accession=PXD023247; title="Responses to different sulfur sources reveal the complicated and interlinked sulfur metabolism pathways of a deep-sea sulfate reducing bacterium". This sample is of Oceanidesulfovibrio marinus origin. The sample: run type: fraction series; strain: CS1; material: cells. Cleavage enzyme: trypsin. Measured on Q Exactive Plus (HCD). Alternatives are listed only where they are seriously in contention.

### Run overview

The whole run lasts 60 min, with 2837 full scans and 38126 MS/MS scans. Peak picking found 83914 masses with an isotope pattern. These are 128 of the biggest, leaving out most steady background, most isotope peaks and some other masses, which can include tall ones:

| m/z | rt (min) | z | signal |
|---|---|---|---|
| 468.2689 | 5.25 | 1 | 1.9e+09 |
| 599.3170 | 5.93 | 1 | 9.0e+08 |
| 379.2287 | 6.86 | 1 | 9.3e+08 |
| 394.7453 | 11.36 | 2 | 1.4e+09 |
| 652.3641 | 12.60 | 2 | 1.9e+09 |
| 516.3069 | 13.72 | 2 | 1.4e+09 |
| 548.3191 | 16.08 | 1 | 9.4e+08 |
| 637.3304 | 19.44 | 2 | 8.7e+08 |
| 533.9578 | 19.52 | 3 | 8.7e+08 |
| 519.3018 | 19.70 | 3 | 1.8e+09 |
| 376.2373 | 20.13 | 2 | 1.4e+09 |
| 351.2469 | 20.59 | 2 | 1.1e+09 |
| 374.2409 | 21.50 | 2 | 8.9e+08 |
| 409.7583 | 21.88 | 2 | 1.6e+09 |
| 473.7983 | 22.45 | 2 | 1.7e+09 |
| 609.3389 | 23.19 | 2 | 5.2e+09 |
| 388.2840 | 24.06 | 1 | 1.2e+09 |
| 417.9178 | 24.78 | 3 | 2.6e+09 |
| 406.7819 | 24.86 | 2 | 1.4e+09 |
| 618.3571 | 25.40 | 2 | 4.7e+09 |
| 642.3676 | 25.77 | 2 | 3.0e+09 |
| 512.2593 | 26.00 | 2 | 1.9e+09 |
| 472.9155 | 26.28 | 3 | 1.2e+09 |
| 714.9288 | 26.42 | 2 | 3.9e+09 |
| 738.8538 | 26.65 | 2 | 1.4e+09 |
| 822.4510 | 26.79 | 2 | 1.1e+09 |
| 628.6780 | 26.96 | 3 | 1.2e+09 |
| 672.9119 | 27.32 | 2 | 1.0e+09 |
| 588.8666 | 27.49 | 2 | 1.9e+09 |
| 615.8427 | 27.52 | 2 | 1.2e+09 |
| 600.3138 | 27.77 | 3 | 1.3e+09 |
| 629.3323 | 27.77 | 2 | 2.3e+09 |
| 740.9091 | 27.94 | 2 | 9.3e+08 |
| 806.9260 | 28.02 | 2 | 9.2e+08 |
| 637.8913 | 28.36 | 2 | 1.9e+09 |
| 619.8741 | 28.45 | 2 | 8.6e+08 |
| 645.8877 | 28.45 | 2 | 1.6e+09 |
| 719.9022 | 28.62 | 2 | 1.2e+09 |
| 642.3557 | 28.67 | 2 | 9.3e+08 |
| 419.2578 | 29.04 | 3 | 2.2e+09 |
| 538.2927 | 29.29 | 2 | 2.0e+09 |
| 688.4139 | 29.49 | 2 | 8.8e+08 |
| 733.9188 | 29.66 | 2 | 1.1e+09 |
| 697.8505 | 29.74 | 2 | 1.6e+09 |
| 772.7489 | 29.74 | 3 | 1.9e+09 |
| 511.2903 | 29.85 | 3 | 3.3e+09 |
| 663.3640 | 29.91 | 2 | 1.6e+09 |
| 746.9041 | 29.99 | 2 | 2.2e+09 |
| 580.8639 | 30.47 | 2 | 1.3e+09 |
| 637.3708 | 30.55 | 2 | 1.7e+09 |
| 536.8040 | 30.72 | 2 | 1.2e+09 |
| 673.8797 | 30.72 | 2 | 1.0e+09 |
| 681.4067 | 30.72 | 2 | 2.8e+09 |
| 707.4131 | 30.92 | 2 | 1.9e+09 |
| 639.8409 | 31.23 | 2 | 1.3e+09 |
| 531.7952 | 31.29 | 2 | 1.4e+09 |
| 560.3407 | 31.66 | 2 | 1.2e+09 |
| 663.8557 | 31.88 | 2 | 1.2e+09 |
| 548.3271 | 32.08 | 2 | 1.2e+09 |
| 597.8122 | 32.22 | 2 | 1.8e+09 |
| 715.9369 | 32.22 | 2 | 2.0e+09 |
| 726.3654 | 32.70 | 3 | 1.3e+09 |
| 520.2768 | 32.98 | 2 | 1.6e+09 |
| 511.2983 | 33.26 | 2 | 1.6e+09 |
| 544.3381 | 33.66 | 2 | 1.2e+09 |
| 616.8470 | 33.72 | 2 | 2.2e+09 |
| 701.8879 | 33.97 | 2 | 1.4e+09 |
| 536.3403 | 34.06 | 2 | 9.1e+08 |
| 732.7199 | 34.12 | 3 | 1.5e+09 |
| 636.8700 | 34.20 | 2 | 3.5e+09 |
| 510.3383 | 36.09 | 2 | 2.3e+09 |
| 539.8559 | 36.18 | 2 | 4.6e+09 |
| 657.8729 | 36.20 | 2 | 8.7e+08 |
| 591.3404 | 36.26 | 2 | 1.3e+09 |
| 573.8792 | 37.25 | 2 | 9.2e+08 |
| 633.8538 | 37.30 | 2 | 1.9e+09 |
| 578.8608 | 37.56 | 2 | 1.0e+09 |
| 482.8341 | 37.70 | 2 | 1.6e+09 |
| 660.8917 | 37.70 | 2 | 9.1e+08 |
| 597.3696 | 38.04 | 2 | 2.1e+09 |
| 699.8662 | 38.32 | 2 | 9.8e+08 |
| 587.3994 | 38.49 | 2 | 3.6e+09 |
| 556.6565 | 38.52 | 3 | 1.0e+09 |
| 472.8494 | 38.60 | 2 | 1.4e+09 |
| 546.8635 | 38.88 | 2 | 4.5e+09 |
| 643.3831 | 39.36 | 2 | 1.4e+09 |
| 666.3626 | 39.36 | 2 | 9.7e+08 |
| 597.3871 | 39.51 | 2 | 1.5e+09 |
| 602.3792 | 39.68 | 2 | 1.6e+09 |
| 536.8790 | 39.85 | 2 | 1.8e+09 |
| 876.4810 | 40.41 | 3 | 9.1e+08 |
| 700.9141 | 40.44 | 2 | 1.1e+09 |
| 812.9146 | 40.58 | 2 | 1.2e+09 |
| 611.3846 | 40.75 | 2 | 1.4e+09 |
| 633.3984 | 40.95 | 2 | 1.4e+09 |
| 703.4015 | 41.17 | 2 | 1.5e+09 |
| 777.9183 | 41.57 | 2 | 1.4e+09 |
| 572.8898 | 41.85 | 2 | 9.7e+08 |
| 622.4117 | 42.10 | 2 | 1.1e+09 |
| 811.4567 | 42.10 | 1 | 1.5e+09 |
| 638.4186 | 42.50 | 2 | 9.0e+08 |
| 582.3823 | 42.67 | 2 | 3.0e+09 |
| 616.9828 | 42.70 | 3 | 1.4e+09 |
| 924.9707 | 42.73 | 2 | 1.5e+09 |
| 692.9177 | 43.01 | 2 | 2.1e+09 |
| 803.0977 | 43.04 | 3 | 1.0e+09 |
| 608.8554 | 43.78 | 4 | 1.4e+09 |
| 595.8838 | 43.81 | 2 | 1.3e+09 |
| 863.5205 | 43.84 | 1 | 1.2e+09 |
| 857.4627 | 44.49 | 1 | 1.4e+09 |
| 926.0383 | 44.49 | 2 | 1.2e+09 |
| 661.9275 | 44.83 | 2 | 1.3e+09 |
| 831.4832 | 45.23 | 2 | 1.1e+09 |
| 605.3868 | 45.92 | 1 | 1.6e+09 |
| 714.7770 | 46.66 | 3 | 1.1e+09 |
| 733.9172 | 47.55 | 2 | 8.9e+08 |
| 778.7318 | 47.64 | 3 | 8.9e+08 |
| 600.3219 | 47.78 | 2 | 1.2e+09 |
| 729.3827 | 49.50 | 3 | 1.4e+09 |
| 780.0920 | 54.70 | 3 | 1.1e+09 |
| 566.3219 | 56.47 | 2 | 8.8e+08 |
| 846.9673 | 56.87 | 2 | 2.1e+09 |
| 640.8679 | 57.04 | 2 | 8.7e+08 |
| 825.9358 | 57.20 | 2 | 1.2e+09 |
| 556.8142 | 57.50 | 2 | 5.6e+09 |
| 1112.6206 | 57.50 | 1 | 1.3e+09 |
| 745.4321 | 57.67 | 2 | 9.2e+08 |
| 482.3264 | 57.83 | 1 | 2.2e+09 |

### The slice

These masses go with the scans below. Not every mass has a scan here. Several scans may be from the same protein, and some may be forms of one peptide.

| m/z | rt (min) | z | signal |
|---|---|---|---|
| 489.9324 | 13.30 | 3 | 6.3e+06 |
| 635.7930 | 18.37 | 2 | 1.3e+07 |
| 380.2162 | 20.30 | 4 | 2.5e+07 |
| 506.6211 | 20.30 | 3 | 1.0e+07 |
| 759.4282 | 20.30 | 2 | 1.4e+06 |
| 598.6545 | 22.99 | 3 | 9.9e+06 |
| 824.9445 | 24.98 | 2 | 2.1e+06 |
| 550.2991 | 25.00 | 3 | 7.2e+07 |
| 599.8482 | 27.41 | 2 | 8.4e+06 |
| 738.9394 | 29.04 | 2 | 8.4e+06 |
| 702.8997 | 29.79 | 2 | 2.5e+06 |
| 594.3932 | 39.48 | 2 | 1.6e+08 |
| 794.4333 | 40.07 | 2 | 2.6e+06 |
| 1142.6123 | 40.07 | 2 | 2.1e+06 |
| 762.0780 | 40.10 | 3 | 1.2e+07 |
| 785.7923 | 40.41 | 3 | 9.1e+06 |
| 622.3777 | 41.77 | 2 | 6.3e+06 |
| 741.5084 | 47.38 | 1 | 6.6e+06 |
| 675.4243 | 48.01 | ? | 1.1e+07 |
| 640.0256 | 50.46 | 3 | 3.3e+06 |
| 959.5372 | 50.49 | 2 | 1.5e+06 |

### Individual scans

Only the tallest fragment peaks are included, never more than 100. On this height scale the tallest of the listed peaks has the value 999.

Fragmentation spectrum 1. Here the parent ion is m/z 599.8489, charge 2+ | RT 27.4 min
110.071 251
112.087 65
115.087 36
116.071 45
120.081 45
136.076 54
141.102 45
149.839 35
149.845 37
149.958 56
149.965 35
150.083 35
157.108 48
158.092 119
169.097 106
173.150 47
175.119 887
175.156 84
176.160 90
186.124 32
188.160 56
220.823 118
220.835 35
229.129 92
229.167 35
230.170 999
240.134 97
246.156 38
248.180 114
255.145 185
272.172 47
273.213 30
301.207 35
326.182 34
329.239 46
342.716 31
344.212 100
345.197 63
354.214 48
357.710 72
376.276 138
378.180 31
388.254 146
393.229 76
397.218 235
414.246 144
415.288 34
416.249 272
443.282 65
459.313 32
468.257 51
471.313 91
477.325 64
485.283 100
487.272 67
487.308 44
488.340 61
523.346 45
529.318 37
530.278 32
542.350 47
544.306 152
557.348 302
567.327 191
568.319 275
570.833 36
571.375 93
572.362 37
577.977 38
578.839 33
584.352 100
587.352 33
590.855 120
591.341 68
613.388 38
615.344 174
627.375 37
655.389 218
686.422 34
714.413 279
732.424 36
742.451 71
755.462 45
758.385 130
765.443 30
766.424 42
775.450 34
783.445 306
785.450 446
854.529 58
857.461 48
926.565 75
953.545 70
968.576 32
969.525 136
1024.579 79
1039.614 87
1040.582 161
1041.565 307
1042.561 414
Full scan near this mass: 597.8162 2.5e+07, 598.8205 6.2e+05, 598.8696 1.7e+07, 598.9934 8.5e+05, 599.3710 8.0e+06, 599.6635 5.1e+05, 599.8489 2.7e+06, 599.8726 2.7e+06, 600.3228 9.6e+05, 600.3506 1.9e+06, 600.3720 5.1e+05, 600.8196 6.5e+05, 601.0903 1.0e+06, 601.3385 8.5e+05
Best candidate: (tmt)-WQAVAPAAR (confidence 0.99)
Peak labels:
y1: 175.119
y2: 246.156
y4: 414.246
y5: 485.283
y6: 584.352
y7: 655.389
y8: 783.445
b1: 416.249
b2: 544.306
b3: 615.344
b4: 714.413
b5: 785.450
b7: 953.545
b8: 1024.579
y1-H2O: 157.108
y1-NH3: 158.092
y2-NH3: 229.129
y4-NH3: 397.218
y5-NH3: 468.257
y6-NH3: 567.327
y8-NH3: 766.424
a1: 388.254
a3: 587.352
a4: 686.422
internal APA: 240.134
Imm-R-NH3: 112.087
tag ion: 230.170

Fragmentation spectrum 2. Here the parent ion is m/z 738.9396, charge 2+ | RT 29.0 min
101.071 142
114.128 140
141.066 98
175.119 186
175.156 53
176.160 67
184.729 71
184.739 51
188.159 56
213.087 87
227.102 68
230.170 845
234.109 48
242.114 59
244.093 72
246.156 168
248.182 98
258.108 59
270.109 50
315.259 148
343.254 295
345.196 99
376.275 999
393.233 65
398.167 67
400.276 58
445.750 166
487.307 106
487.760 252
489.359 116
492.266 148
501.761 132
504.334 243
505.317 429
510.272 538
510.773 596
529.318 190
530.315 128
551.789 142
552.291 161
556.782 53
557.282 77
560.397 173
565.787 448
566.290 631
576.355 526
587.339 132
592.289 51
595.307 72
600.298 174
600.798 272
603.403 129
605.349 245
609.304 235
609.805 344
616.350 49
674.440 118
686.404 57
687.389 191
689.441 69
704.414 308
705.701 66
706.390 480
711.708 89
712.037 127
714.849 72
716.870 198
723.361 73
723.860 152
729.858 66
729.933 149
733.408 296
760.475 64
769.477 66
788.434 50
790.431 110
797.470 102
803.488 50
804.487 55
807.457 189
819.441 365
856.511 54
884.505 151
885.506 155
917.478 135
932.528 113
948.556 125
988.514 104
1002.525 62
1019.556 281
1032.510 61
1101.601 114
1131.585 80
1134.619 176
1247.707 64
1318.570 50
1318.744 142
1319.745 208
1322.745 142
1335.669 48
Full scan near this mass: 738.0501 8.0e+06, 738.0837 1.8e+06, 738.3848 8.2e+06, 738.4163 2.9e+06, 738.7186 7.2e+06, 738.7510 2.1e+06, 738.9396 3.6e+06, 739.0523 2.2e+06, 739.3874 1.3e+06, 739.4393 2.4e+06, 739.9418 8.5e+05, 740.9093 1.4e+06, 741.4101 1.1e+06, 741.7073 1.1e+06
Best candidate: (tmt)-IGESTAEAIK(tmt) (confidence 0.99)
Peak labels:
y1: 376.275
y2: 489.359
y3: 560.397
y4: 689.441
y5: 760.475
y7: 948.556
y9: 1134.619
b1: 343.254
b2: 400.276
b3: 529.318
b4: 616.350
b6: 788.434
b7: 917.478
b8: 988.514
b9: 1101.601
a1: 315.259
precursor-H2O++: 729.933
tag ion: 230.170

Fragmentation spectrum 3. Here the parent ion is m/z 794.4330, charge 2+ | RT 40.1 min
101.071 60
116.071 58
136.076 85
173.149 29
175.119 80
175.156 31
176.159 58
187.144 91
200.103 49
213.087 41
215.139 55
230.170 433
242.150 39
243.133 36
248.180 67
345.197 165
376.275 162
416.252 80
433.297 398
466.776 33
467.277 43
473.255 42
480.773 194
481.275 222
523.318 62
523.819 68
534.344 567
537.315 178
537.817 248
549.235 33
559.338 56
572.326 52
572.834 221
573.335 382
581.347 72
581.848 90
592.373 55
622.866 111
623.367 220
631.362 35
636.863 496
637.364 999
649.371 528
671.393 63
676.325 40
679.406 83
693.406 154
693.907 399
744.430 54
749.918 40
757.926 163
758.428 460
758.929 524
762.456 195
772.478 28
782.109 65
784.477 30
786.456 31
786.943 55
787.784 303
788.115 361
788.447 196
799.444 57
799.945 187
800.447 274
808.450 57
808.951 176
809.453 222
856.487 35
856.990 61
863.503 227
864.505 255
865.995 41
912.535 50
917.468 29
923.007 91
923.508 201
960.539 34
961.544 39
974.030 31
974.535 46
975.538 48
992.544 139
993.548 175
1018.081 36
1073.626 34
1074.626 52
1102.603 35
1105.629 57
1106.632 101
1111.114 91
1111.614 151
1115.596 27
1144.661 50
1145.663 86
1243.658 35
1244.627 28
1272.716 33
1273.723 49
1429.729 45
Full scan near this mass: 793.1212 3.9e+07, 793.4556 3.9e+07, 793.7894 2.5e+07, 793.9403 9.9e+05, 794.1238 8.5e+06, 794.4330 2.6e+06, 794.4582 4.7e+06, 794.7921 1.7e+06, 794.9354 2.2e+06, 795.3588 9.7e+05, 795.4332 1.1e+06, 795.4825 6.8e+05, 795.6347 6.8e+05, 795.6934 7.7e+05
Best candidate: (tmt)-DGAVVLQPMLC(cam)R (confidence 0.90)
Peak labels:
y1: 175.119
y5: 676.325
y7: 917.468
y9: 1115.596
y11: 1243.658
b1: 345.197
b3: 473.255
b4: 572.326
b5: 671.393
b6: 784.477
b7: 912.535
Imm-Q: 101.071
tag ion: 230.170
Probably mixed in: (tmt)-DK(tmt)EELAQLETLDTGK(tmt) (3+, m/z 793.12): y1 376.275, y2 433.297, y3 534.344, y4 649.371, y5 762.456, y6 863.503, b4 960.539, y7 992.544, b5 1073.626, y8 1105.629, b6 1144.661, b7 1272.716

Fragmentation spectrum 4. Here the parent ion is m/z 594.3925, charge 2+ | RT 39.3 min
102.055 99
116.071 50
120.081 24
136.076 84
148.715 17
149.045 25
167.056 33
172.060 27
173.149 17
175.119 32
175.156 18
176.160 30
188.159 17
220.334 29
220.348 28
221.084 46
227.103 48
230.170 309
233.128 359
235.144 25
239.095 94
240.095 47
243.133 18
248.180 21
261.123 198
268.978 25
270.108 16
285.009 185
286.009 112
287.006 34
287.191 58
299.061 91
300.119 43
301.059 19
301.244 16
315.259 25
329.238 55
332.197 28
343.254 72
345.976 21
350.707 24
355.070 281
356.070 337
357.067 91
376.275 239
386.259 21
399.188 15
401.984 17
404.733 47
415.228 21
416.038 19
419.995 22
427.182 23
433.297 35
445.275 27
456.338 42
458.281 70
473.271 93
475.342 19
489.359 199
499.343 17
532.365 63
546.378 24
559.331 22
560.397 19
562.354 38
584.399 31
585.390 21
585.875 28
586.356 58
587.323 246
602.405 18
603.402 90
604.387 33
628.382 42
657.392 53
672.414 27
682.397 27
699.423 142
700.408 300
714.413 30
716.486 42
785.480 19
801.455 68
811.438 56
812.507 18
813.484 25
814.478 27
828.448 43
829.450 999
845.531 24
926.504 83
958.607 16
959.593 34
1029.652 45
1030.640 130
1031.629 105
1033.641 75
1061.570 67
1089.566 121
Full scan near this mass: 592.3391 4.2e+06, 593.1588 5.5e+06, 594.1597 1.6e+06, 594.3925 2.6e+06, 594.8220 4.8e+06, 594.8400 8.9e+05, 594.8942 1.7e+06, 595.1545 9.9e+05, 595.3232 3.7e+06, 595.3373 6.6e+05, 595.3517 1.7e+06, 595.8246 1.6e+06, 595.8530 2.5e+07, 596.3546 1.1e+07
Best candidate: (tmt)-GVLEALK(tmt) (confidence 0.90)
Peak labels:
y1: 376.275
y2: 489.359
y3: 560.397
b1: 287.191
b2: 386.259
b3: 499.343
b4: 628.382
b5: 699.423
b6: 812.507
y4-NH3: 672.414
precursor-H2O++: 585.390
precursor-NH3++: 585.875
Imm-E: 102.055
tag ion: 230.170
Probably mixed in: (tmt)-GWLAGVK(tmt) (2+, m/z 594.88): b2 473.271, y2 475.342, y3 532.365, b3 586.356, y4 603.402, b4 657.392, b5 714.413, y5 716.486, b6 813.484

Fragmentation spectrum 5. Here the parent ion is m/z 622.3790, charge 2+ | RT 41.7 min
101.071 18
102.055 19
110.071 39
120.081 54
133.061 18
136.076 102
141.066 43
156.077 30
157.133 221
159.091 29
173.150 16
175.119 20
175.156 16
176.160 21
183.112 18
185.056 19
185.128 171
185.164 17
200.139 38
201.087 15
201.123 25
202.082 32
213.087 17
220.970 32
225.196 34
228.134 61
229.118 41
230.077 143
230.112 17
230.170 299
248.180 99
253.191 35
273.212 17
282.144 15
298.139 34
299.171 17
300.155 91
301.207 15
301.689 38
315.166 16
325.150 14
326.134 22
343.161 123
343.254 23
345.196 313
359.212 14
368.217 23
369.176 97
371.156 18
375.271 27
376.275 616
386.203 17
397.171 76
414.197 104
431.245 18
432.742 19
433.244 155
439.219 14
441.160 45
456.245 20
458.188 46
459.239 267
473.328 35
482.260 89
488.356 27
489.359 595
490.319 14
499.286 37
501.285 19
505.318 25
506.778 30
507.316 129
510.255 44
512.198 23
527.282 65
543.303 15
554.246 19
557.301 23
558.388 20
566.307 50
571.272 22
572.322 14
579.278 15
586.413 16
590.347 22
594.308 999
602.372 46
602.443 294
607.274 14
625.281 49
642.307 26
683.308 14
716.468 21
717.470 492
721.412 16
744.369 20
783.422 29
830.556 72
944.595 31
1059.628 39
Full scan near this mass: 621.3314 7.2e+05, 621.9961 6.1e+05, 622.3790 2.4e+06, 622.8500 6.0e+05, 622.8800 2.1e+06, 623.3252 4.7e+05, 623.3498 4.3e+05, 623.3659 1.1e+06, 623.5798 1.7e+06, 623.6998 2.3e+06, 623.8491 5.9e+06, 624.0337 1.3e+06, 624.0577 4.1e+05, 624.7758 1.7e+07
Best candidate: ALDNLDILK(tmt) (confidence 0.99)
Peak labels:
y1: 376.275
y2: 489.359
y3: 602.443
y4: 717.470
y5: 830.556
y6: 944.595
y7: 1059.628
b2: 185.128
b3: 300.155
b4: 414.197
b5: 527.282
b6: 642.307
b3-H2O: 282.144
b4-NH3: 397.171
b5-NH3: 510.255
b6-NH3: 625.281
a2: 157.133
a4: 386.203
a5: 499.286
internal LDN: 343.161
internal LDNL: 456.245
internal DNLD: 458.188
tag ion: 230.170

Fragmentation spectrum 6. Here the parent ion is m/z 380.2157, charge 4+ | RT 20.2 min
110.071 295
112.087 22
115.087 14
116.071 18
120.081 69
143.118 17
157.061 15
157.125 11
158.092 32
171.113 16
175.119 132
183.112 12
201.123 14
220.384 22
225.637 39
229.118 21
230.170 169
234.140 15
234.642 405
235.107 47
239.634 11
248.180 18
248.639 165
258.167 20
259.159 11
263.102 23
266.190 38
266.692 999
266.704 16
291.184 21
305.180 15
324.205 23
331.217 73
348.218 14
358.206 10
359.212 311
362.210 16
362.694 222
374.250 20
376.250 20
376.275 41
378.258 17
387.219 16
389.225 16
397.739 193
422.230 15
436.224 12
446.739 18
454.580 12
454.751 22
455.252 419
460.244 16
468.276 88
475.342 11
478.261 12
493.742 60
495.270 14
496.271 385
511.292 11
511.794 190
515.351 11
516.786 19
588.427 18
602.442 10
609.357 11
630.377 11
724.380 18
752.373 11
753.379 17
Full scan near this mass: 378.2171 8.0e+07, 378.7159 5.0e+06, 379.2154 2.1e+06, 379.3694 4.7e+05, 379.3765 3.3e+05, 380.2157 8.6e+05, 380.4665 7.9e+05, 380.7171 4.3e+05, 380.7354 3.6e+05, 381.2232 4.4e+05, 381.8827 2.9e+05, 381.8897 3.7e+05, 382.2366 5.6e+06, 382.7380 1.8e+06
Best candidate: (tmt)-EHLDFDK(tmt)R (confidence 0.90)
Peak labels:
y1: 175.119
y2++: 266.692
y3++: 324.205
y4++: 397.739
y5++: 455.252
y6++: 511.794
y7+++: 387.219
b1: 359.212
b2: 496.271
b2++: 248.639
b3: 609.357
b3++: 305.180
b4: 724.380
b4++: 362.694
b5++: 436.224
b6++: 493.742
y1-NH3: 158.092
y2-NH3: 515.351
y3-NH3: 630.377
y4-NH3++: 389.225
y5-NH3++: 446.739
b2-H2O: 478.261
b2-H2O++: 239.634
a1: 331.217
a2: 468.276
internal LD-CO: 201.123
internal LD: 229.118
internal DF-CO: 235.107
internal DF: 263.102
Imm-H: 110.071
Imm-R-NH3: 112.087
Imm-F: 120.081
tag ion: 230.170

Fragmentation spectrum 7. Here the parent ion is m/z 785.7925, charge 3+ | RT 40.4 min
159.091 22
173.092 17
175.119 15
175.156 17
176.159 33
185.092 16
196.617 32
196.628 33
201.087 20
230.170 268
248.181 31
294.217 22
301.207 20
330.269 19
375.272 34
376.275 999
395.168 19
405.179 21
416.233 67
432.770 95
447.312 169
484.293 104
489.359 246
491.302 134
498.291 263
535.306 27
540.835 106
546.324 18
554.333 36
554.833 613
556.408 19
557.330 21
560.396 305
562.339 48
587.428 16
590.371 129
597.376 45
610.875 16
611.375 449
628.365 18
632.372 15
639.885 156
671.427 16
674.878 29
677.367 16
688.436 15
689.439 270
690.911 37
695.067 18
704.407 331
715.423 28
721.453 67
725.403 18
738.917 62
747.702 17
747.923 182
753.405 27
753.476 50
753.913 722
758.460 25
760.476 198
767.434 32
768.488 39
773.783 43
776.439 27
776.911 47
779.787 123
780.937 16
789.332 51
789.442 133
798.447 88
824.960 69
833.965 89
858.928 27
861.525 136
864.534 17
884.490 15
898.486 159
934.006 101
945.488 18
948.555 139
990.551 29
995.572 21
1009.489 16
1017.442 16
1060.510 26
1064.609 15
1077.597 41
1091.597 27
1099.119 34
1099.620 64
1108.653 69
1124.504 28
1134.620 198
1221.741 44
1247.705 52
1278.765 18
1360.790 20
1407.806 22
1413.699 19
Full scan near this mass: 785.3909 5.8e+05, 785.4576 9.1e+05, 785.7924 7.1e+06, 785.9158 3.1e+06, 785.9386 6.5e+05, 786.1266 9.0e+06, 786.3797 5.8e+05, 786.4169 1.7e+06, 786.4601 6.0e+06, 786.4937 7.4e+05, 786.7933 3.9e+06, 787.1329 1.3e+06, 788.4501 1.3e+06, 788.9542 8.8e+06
Relative to scan 2, the neutral mass is about 878.49 Da heavier. The peaks in common include scan 2's y1, y2, y3, y4, y5, y7 and y9. Shifted by that mass: that scan's b1 to 1221.741 (b6 here), b2 to 1278.765 (b7 here), b3 to 1407.806 (b8 here).
Best candidate: (tmt)-K(tmt)YNMLIGESTAEAIK(tmt) (confidence 0.99)
Peak labels:
y1: 376.275
y2: 489.359
y3: 560.396
y4: 689.439
y5: 760.476
y6: 861.525
y7: 948.555
y8: 1077.597
y9: 1134.620
y10: 1247.705
y11: 1360.790
b1: 587.428
b1++: 294.217
b3: 864.534
b3++: 432.770
b4: 995.572
b4++: 498.291
b5: 1108.653
b5++: 554.833
b6: 1221.741
b6++: 611.375
b7: 1278.765
b7++: 639.885
b8: 1407.806
b8++: 704.407
b9++: 747.923
b10++: 798.447
b11++: 833.965
b12++: 898.486
b13++: 934.006
b14++: 990.551
y4-H2O: 671.427
b5-NH3++: 546.324
b9-H2O++: 738.917
b10-H2O++: 789.442
b11-H2O++: 824.960
precursor-H2O+++: 779.787
internal TA: 173.092
internal AE: 201.087
tag ion: 230.170

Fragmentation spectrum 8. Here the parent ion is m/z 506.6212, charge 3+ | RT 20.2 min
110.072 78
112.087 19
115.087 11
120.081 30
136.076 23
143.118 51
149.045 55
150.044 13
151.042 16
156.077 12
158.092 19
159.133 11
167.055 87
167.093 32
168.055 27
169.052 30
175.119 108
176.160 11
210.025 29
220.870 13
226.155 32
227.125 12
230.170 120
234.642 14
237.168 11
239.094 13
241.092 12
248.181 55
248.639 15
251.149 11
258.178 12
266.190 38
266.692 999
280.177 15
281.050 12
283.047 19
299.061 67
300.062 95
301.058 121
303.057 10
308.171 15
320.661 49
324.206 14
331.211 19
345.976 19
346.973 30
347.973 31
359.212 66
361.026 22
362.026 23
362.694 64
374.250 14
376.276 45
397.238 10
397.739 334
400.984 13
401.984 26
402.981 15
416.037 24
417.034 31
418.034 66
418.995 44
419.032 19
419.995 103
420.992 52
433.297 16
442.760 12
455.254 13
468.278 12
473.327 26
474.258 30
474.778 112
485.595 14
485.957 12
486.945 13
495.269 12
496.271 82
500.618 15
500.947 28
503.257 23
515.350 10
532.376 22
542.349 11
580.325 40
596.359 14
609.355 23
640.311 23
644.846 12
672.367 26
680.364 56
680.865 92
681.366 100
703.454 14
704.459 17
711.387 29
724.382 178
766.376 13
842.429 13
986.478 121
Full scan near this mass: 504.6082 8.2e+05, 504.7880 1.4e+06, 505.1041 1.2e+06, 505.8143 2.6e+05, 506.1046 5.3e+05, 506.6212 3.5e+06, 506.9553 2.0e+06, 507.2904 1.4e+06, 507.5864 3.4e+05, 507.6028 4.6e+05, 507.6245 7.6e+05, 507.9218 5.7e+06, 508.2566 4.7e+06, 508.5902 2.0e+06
The same neutral mass as scan 6, in a different charge state and at about the same time. The peaks in common include scan 6's b3, b4, b4++, y1, y2++, y3++, y4++ and y5++.
Best candidate: (tmt)-EHLDFDK(tmt)R (confidence 0.99)
Peak labels:
y1: 175.119
y2: 532.376
y2++: 266.692
y3++: 324.206
y4++: 397.739
y5++: 455.254
y7++: 580.325
b1: 359.212
b2: 496.271
b2++: 248.639
b3: 609.355
b4: 724.382
b4++: 362.694
b6: 986.478
b7++: 672.367
y1-NH3: 158.092
y2-NH3: 515.350
y2-NH3++: 258.178
a2: 468.278
precursor-H2O+++: 500.618
precursor-NH3+++: 500.947
internal HL: 251.149
Imm-H: 110.072
Imm-R-NH3: 112.087
Imm-F: 120.081
tag ion: 230.170

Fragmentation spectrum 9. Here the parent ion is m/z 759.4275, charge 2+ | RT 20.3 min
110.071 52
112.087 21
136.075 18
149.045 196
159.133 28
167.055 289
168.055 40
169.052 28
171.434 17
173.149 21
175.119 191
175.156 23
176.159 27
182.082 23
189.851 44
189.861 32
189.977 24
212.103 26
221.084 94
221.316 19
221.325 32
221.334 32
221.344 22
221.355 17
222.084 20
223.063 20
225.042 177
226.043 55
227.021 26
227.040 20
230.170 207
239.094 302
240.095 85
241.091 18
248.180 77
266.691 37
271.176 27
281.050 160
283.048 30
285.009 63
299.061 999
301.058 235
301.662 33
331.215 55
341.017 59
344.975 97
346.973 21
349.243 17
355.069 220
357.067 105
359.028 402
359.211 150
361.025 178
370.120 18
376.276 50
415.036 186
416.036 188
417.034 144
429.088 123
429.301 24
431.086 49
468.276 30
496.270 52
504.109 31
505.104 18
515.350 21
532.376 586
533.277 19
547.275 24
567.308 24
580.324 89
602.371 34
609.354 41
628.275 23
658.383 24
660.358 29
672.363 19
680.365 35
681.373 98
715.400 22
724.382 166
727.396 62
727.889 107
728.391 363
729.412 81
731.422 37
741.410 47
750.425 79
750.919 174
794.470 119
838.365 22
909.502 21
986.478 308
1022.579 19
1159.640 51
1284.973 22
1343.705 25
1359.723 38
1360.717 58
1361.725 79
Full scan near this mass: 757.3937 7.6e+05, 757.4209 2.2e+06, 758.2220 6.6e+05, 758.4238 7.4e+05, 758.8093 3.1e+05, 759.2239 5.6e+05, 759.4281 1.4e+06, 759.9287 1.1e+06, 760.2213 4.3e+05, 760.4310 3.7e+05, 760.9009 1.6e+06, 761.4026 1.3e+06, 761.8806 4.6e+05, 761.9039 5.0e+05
The same neutral mass as scan 8, in a different charge state and at about the same time. Shared peaks include that scan's b1, b2, b3, b4, b6, y1, y2 and y7++.
Best candidate: (tmt)-EHLDFDK(tmt)R (confidence 0.99)
Peak labels:
y1: 175.119
y2: 532.376
y4: 794.470
y5: 909.502
y6: 1022.579
y7: 1159.640
y7++: 580.324
b1: 359.211
b2: 496.270
b3: 609.354
b4: 724.382
b6: 986.478
y2-NH3: 515.350
a1: 331.215
a2: 468.276
precursor-H2O++: 750.425
precursor-NH3++: 750.919
Imm-H: 110.071
Imm-R-NH3: 112.087
tag ion: 230.170

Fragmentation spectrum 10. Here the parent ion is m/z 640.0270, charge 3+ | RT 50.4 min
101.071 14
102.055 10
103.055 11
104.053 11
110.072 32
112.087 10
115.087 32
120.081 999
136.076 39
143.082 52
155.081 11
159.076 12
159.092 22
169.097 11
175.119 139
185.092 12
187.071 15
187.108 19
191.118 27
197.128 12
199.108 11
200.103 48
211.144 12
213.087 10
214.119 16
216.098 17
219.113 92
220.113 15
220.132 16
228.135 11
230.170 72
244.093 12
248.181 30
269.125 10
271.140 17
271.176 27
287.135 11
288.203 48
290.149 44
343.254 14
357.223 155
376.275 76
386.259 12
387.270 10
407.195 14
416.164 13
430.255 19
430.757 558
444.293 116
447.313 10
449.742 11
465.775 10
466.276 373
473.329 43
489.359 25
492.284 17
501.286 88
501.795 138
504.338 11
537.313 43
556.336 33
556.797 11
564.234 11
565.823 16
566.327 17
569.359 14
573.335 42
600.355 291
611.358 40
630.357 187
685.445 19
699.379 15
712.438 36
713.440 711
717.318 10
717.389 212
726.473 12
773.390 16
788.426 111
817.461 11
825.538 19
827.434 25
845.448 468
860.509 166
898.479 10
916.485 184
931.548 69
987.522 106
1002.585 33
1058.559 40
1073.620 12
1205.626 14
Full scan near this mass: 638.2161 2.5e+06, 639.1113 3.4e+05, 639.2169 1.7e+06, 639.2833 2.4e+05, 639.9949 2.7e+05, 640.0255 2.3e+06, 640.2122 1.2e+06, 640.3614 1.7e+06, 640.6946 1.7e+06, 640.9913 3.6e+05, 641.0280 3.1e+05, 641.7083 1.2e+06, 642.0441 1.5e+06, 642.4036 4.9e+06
Best candidate: (tmt)-GVDVIFAAAGASGEGVIR (confidence 0.99)
Peak labels:
y1: 175.119
y2: 288.203
y3: 387.270
y4: 444.293
y5: 573.335
y6: 630.357
y7: 717.389
y8: 788.426
y9: 845.448
y10: 916.485
y11: 987.522
y12: 1058.559
y13: 1205.626
b2: 386.259
b3: 501.286
b4: 600.355
b5: 713.440
b6: 860.509
b7: 931.548
b8: 1002.585
b9: 1073.620
y2-NH3: 271.176
y7-H2O: 699.379
y9-H2O: 827.434
y10-H2O: 898.479
y10-H2O++: 449.742
a5: 685.445
internal AA-CO: 115.087
internal AA: 143.082
internal AS: 159.076
internal GE: 187.071
internal FA-CO: 191.118
internal AAG: 200.103
internal AAA: 214.119
internal GAS: 216.098
internal FA: 219.113
internal GEG: 244.093
internal AAAG: 271.140
internal AGAS: 287.135
internal FAA: 290.149
Imm-E: 102.055
Imm-R-NH3: 112.087
Imm-F: 120.081
tag ion: 230.170

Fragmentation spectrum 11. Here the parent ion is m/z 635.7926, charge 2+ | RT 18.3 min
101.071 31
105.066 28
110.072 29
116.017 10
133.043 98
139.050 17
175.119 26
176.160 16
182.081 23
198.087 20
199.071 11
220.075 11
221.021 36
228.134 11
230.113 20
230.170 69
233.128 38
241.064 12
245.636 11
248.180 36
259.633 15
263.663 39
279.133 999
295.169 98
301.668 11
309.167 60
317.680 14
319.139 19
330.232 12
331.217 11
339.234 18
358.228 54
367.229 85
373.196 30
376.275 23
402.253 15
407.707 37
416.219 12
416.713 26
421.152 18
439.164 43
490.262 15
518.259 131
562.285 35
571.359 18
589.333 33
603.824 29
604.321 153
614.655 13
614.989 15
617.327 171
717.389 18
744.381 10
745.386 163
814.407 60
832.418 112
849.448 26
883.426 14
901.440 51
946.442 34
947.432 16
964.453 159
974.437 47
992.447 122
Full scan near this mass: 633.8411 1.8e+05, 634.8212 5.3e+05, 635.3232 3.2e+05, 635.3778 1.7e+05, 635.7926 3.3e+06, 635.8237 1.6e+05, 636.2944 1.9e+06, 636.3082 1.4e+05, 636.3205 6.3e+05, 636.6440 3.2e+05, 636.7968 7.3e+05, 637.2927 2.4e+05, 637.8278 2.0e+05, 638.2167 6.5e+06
Best candidate: (tmt)-QC(cam)VQSC(cam)PY (confidence 0.99)
Peak labels:
y1: 182.081
y2: 279.133
y3: 439.164
b1: 358.228
b2: 518.259
b3: 617.327
b4: 745.386
b5: 832.418
b6: 992.447
y3-H2O: 421.152
b5-H2O: 814.407
b6-H2O: 974.437
a1: 330.232
a2: 490.262
a3: 589.333
a4: 717.389
a6: 964.453
internal VQ: 228.134
Imm-Q: 101.071
Imm-C(cam): 133.043
tag ion: 230.170

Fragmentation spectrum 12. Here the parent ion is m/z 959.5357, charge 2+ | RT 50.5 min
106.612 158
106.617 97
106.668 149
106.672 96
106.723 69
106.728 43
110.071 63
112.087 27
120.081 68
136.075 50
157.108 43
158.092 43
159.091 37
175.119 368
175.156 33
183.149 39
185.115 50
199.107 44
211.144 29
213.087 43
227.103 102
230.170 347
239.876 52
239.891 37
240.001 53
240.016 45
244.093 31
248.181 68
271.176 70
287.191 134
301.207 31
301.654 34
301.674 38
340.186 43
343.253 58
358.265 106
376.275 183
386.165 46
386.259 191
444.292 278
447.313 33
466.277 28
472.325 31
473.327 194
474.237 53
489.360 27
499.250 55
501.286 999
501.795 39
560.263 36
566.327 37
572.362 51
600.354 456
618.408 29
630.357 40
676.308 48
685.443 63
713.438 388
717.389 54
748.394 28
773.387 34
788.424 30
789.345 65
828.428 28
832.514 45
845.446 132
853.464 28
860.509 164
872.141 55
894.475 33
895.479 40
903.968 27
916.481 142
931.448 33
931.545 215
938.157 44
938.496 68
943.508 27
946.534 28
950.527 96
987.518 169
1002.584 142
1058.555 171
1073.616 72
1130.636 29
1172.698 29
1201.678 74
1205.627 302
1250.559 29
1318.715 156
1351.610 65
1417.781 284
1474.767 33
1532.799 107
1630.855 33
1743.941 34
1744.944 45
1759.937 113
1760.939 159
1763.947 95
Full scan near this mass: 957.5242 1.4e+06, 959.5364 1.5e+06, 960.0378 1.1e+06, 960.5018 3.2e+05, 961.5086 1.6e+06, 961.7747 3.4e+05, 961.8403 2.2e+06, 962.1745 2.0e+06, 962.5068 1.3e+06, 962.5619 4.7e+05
The same neutral mass as scan 10, at another charge and at about the same time. The peaks in common include scan 10's y6, y7, y8, y9, y10, y11, y12 and y13.
Best candidate: (tmt)-GVDVIFAAAGASGEGVIR (confidence 0.99)
Peak labels:
y1: 175.119
y4: 444.292
y6: 630.357
y7: 717.389
y8: 788.424
y9: 845.446
y10: 916.481
y11: 987.518
y12: 1058.555
y13: 1205.627
y14: 1318.715
y15: 1417.781
y16: 1532.799
b1: 287.191
b2: 386.259
b3: 501.286
b4: 600.354
b5: 713.438
b6: 860.509
b7: 931.545
b8: 1002.584
b9: 1073.616
b10: 1130.636
b11: 1201.678
b14: 1474.767
b16: 1630.855
b17: 1743.941
y1-H2O: 157.108
y1-NH3: 158.092
y2-NH3: 271.176
y9-NH3: 828.428
a2: 358.265
a4: 572.362
a5: 685.443
a6: 832.514
precursor-H2O++: 950.527
internal GEG: 244.093
Imm-R-NH3: 112.087
Imm-F: 120.081
tag ion: 230.170
b17 isotope: 1744.944

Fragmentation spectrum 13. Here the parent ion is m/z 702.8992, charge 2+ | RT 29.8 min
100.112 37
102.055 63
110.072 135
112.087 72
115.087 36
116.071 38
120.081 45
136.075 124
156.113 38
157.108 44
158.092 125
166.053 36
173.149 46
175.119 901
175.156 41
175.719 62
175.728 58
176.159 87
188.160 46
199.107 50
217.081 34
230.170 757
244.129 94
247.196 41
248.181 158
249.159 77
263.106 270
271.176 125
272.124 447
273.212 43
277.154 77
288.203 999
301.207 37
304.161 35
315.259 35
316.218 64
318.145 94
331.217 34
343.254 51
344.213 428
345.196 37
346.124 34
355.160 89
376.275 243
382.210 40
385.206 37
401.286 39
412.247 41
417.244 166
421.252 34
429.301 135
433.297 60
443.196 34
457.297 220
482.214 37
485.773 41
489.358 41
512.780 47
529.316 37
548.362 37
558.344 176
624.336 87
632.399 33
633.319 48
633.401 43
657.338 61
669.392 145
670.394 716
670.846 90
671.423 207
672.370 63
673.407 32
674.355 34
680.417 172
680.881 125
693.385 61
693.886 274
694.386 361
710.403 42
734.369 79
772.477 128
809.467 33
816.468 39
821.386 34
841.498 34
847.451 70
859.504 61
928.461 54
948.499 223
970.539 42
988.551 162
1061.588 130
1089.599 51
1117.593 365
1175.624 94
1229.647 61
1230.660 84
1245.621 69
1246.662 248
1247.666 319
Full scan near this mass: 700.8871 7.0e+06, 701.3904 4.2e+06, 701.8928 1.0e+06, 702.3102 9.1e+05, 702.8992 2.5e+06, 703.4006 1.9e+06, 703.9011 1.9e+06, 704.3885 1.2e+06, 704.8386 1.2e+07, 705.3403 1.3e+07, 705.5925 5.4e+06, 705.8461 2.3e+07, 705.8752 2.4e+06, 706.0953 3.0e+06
Best candidate: (tmt)-NITITSEEIR (confidence 0.99)
Peak labels:
y1: 175.119
y2: 288.203
y3: 417.244
y5: 633.319
y6: 734.369
y7: 847.451
y8: 948.499
y9: 1061.588
b1: 344.213
b2: 457.297
b3: 558.344
b4: 671.423
b5: 772.477
b6: 859.504
b7: 988.551
b8: 1117.593
y1-H2O: 157.108
y1-NH3: 158.092
y2-NH3: 271.176
b6-H2O: 841.498
b7-H2O: 970.539
a1: 316.218
a2: 429.301
a8: 1089.599
precursor-H2O++: 693.886
precursor-NH3++: 694.386
internal SE: 217.081
internal SEE: 346.124
Imm-E: 102.055
Imm-R-NH3: 112.087
tag ion: 230.170

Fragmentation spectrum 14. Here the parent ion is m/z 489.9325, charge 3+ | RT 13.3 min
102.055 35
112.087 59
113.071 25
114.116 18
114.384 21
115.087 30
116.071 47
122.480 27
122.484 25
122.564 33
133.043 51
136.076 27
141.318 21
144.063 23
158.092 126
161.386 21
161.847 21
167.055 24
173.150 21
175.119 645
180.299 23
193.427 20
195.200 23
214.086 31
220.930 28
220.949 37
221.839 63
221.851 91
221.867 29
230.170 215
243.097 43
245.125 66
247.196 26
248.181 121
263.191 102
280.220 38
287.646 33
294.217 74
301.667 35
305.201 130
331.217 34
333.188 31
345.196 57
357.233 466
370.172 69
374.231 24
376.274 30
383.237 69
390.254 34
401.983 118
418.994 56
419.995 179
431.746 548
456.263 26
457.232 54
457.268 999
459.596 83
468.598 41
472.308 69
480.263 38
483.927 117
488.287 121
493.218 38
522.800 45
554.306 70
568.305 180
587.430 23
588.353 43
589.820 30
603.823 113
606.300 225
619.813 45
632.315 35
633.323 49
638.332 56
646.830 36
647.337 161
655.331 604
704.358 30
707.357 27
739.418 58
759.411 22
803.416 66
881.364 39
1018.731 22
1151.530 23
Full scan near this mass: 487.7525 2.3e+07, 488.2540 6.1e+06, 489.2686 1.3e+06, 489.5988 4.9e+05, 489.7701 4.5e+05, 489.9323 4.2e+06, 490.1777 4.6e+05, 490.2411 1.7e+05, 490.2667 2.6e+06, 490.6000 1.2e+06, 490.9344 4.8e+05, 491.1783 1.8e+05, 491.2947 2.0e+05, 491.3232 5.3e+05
Best candidate: (tmt)-K(tmt)C(cam)DLC(cam)ASR (confidence 0.99)
Peak labels:
y1: 175.119
y3: 333.188
y4: 493.218
y5: 606.300
y7: 881.364
b1: 587.430
b1++: 294.217
b2++: 374.231
b3++: 431.746
b4++: 488.287
b5++: 568.305
b6++: 603.823
b7++: 647.337
y1-NH3: 158.092
y2-NH3: 245.125
b7-H2O++: 638.332
precursor-H2O+++: 483.927
Imm-R-NH3: 112.087
Imm-C(cam): 133.043
tag ion: 230.170

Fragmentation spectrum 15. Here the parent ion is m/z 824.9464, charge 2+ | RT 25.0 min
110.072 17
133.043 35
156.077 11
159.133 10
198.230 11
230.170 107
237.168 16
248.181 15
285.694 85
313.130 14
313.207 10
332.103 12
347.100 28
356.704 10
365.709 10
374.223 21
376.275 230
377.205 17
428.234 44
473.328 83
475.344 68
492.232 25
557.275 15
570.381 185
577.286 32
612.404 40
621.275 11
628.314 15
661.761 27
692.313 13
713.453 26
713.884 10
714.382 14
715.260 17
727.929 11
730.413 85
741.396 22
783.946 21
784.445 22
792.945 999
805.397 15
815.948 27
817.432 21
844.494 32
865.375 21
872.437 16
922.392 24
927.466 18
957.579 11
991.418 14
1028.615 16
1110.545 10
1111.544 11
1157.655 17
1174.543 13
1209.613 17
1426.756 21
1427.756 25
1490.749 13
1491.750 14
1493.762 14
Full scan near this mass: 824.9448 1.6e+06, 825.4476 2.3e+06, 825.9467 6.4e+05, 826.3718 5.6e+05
Best candidate: (tmt)-M(ox)DEAIMTHVK(tmt) (confidence 0.99)
Peak labels:
y1: 376.275
y2: 475.344
y3: 612.404
y4: 713.453
y5: 844.494
y6: 957.579
y7: 1028.615
y8: 1157.655
b1: 377.205
b2: 492.232
b3: 621.275
b4: 692.313
b5: 805.397
b8: 1174.543
b2-CH4SO: 428.234
b3-CH4SO: 557.275
b4-CH4SO: 628.314
b5-CH4SO: 741.396
b6-CH4SO: 872.437
b8-CH4SO: 1110.545
b9-CH4SO: 1209.613
precursor-CH4SO++: 792.945
Imm-H: 110.072
tag ion: 230.170
b8-CH4SO isotope: 1111.544

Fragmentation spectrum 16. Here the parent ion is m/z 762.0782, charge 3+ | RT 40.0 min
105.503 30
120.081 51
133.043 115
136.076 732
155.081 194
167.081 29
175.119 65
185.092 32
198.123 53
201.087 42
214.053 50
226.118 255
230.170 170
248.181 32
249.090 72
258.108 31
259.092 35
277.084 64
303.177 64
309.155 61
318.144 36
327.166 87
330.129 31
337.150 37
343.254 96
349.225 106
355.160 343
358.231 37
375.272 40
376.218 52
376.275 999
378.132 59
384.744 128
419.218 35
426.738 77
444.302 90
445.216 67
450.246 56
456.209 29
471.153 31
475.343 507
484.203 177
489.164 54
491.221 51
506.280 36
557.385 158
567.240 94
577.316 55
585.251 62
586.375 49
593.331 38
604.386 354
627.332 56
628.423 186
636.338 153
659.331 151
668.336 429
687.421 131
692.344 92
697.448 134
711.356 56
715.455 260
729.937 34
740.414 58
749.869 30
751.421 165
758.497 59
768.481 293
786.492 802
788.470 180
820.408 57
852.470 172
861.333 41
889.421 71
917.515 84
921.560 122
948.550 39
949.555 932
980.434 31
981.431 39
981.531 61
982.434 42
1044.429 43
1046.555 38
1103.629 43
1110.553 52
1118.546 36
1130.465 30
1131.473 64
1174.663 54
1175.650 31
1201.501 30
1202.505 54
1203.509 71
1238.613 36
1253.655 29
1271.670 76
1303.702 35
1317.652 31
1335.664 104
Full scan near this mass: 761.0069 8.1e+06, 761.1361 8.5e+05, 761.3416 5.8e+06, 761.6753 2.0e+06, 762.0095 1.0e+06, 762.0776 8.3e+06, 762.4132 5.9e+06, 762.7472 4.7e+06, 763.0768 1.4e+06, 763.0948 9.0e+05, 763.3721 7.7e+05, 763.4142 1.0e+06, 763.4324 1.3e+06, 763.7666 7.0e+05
Best candidate: (tmt)-ITIASAYPGAEETM(ox)EVK(tmt) (confidence 0.99)
Peak labels:
y1: 376.275
y2: 475.343
y3: 604.386
y4: 751.421
y4++: 376.218
y5: 852.470
y5++: 426.738
y7: 1110.553
y9: 1238.613
y10: 1335.664
y10++: 668.336
y11++: 749.869
b1: 343.254
b2: 444.302
b3: 557.385
b4: 628.423
b5: 715.455
b6: 786.492
b7: 949.555
b9: 1103.629
b10: 1174.663
b11: 1303.702
y3-H2O: 586.375
y4-CH4SO: 687.421
y5-CH4SO: 788.470
y6-CH4SO: 917.515
y7-CH4SO: 1046.555
y10-CH4SO: 1271.670
y10-H2O: 1317.652
y10-CH4SO++: 636.338
y10-H2O++: 659.331
b5-H2O: 697.448
b6-H2O: 768.481
a6: 758.497
a7: 921.560
internal PG: 155.081
internal AE: 201.087
internal PGA: 226.118
internal TM(ox): 249.090
internal GAE: 258.108
internal EE: 259.092
internal M(ox)E: 277.084
internal YPG: 318.144
internal AEE: 330.129
internal PGAE: 355.160
internal ETM(ox): 378.132
internal PGAEE: 484.203
internal PGAEET: 585.251
Imm-Y: 136.076
tag ion: 230.170

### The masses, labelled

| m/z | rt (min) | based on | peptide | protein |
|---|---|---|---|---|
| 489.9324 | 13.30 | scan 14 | (tmt)-K(tmt)C(cam)DLC(cam)ASR | (Fe-S)-binding protein (A0A6P1ZHM1) |
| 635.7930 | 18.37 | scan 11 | (tmt)-QC(cam)VQSC(cam)PY | (Fe-S)-binding protein (A0A6P1ZHM1) |
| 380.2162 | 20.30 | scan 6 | (tmt)-EHLDFDK(tmt)R | Biotin--[acetyl-CoA-carboxylase] ligase (A0ABX6NCA9) |
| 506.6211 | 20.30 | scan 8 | (tmt)-EHLDFDK(tmt)R | Biotin--[acetyl-CoA-carboxylase] ligase (A0ABX6NCA9) |
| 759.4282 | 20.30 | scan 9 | (tmt)-EHLDFDK(tmt)R | Biotin--[acetyl-CoA-carboxylase] ligase (A0ABX6NCA9) |
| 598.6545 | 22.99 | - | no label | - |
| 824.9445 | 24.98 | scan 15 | (tmt)-M(ox)DEAIMTHVK(tmt) | mreB |
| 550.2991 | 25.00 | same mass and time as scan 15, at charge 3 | (tmt)-M(ox)DEAIMTHVK(tmt) | mreB |
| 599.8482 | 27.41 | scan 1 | (tmt)-WQAVAPAAR | Biotin--[acetyl-CoA-carboxylase] ligase (A0ABX6NCA9) |
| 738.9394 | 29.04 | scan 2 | (tmt)-IGESTAEAIK(tmt) | mreB |
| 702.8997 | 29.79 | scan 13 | (tmt)-NITITSEEIR | mreB |
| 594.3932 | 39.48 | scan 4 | (tmt)-GVLEALK(tmt) | BMP family ABC transporter substrate-binding protein (A0ABX6NHT7) |
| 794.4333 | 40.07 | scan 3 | (tmt)-DGAVVLQPMLC(cam)R | (Fe-S)-binding protein (A0A6P1ZHM1) |
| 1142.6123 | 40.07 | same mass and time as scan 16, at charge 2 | (tmt)-ITIASAYPGAEETM(ox)EVK(tmt) | mreB |
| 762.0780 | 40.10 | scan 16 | (tmt)-ITIASAYPGAEETM(ox)EVK(tmt) | mreB |
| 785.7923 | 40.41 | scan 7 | (tmt)-K(tmt)YNMLIGESTAEAIK(tmt) | mreB |
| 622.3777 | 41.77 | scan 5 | ALDNLDILK(tmt) | mreB |
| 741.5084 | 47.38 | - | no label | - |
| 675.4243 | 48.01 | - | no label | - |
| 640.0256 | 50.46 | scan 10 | (tmt)-GVDVIFAAAGASGEGVIR | BMP family ABC transporter substrate-binding protein (A0ABX6NHT7) |
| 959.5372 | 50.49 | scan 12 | (tmt)-GVDVIFAAAGASGEGVIR | BMP family ABC transporter substrate-binding protein (A0ABX6NHT7) |

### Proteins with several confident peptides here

- Scans 1, 6, 8 and 9: 2 peptides of Biotin--[acetyl-CoA-carboxylase] ligase (E8L03_04530, A0ABX6NCA9). These scans cover residues 241-249 and 288-295 of its 329 residues.
- Scans 2, 5, 7, 13, 15 and 16: 6 peptides of Cell shape-determining protein MreB (mreB, A0A6P1ZK34). These scans cover residues 195-204, 206-237, 248-257 and 332-340 of its 345 residues.
- Scans 3, 11 and 14: 3 peptides of (Fe-S)-binding protein (DQK91_13580, A0A6P1ZHM1). These scans cover residues 91-102, 108-115 and 129-136 of its 188 residues.
- Scans 4, 10 and 12: 2 peptides of BMP family ABC transporter substrate-binding protein (E8L03_10130, A0ABX6NHT7). These scans cover residues 272-289 and 366-372 of its 392 residues.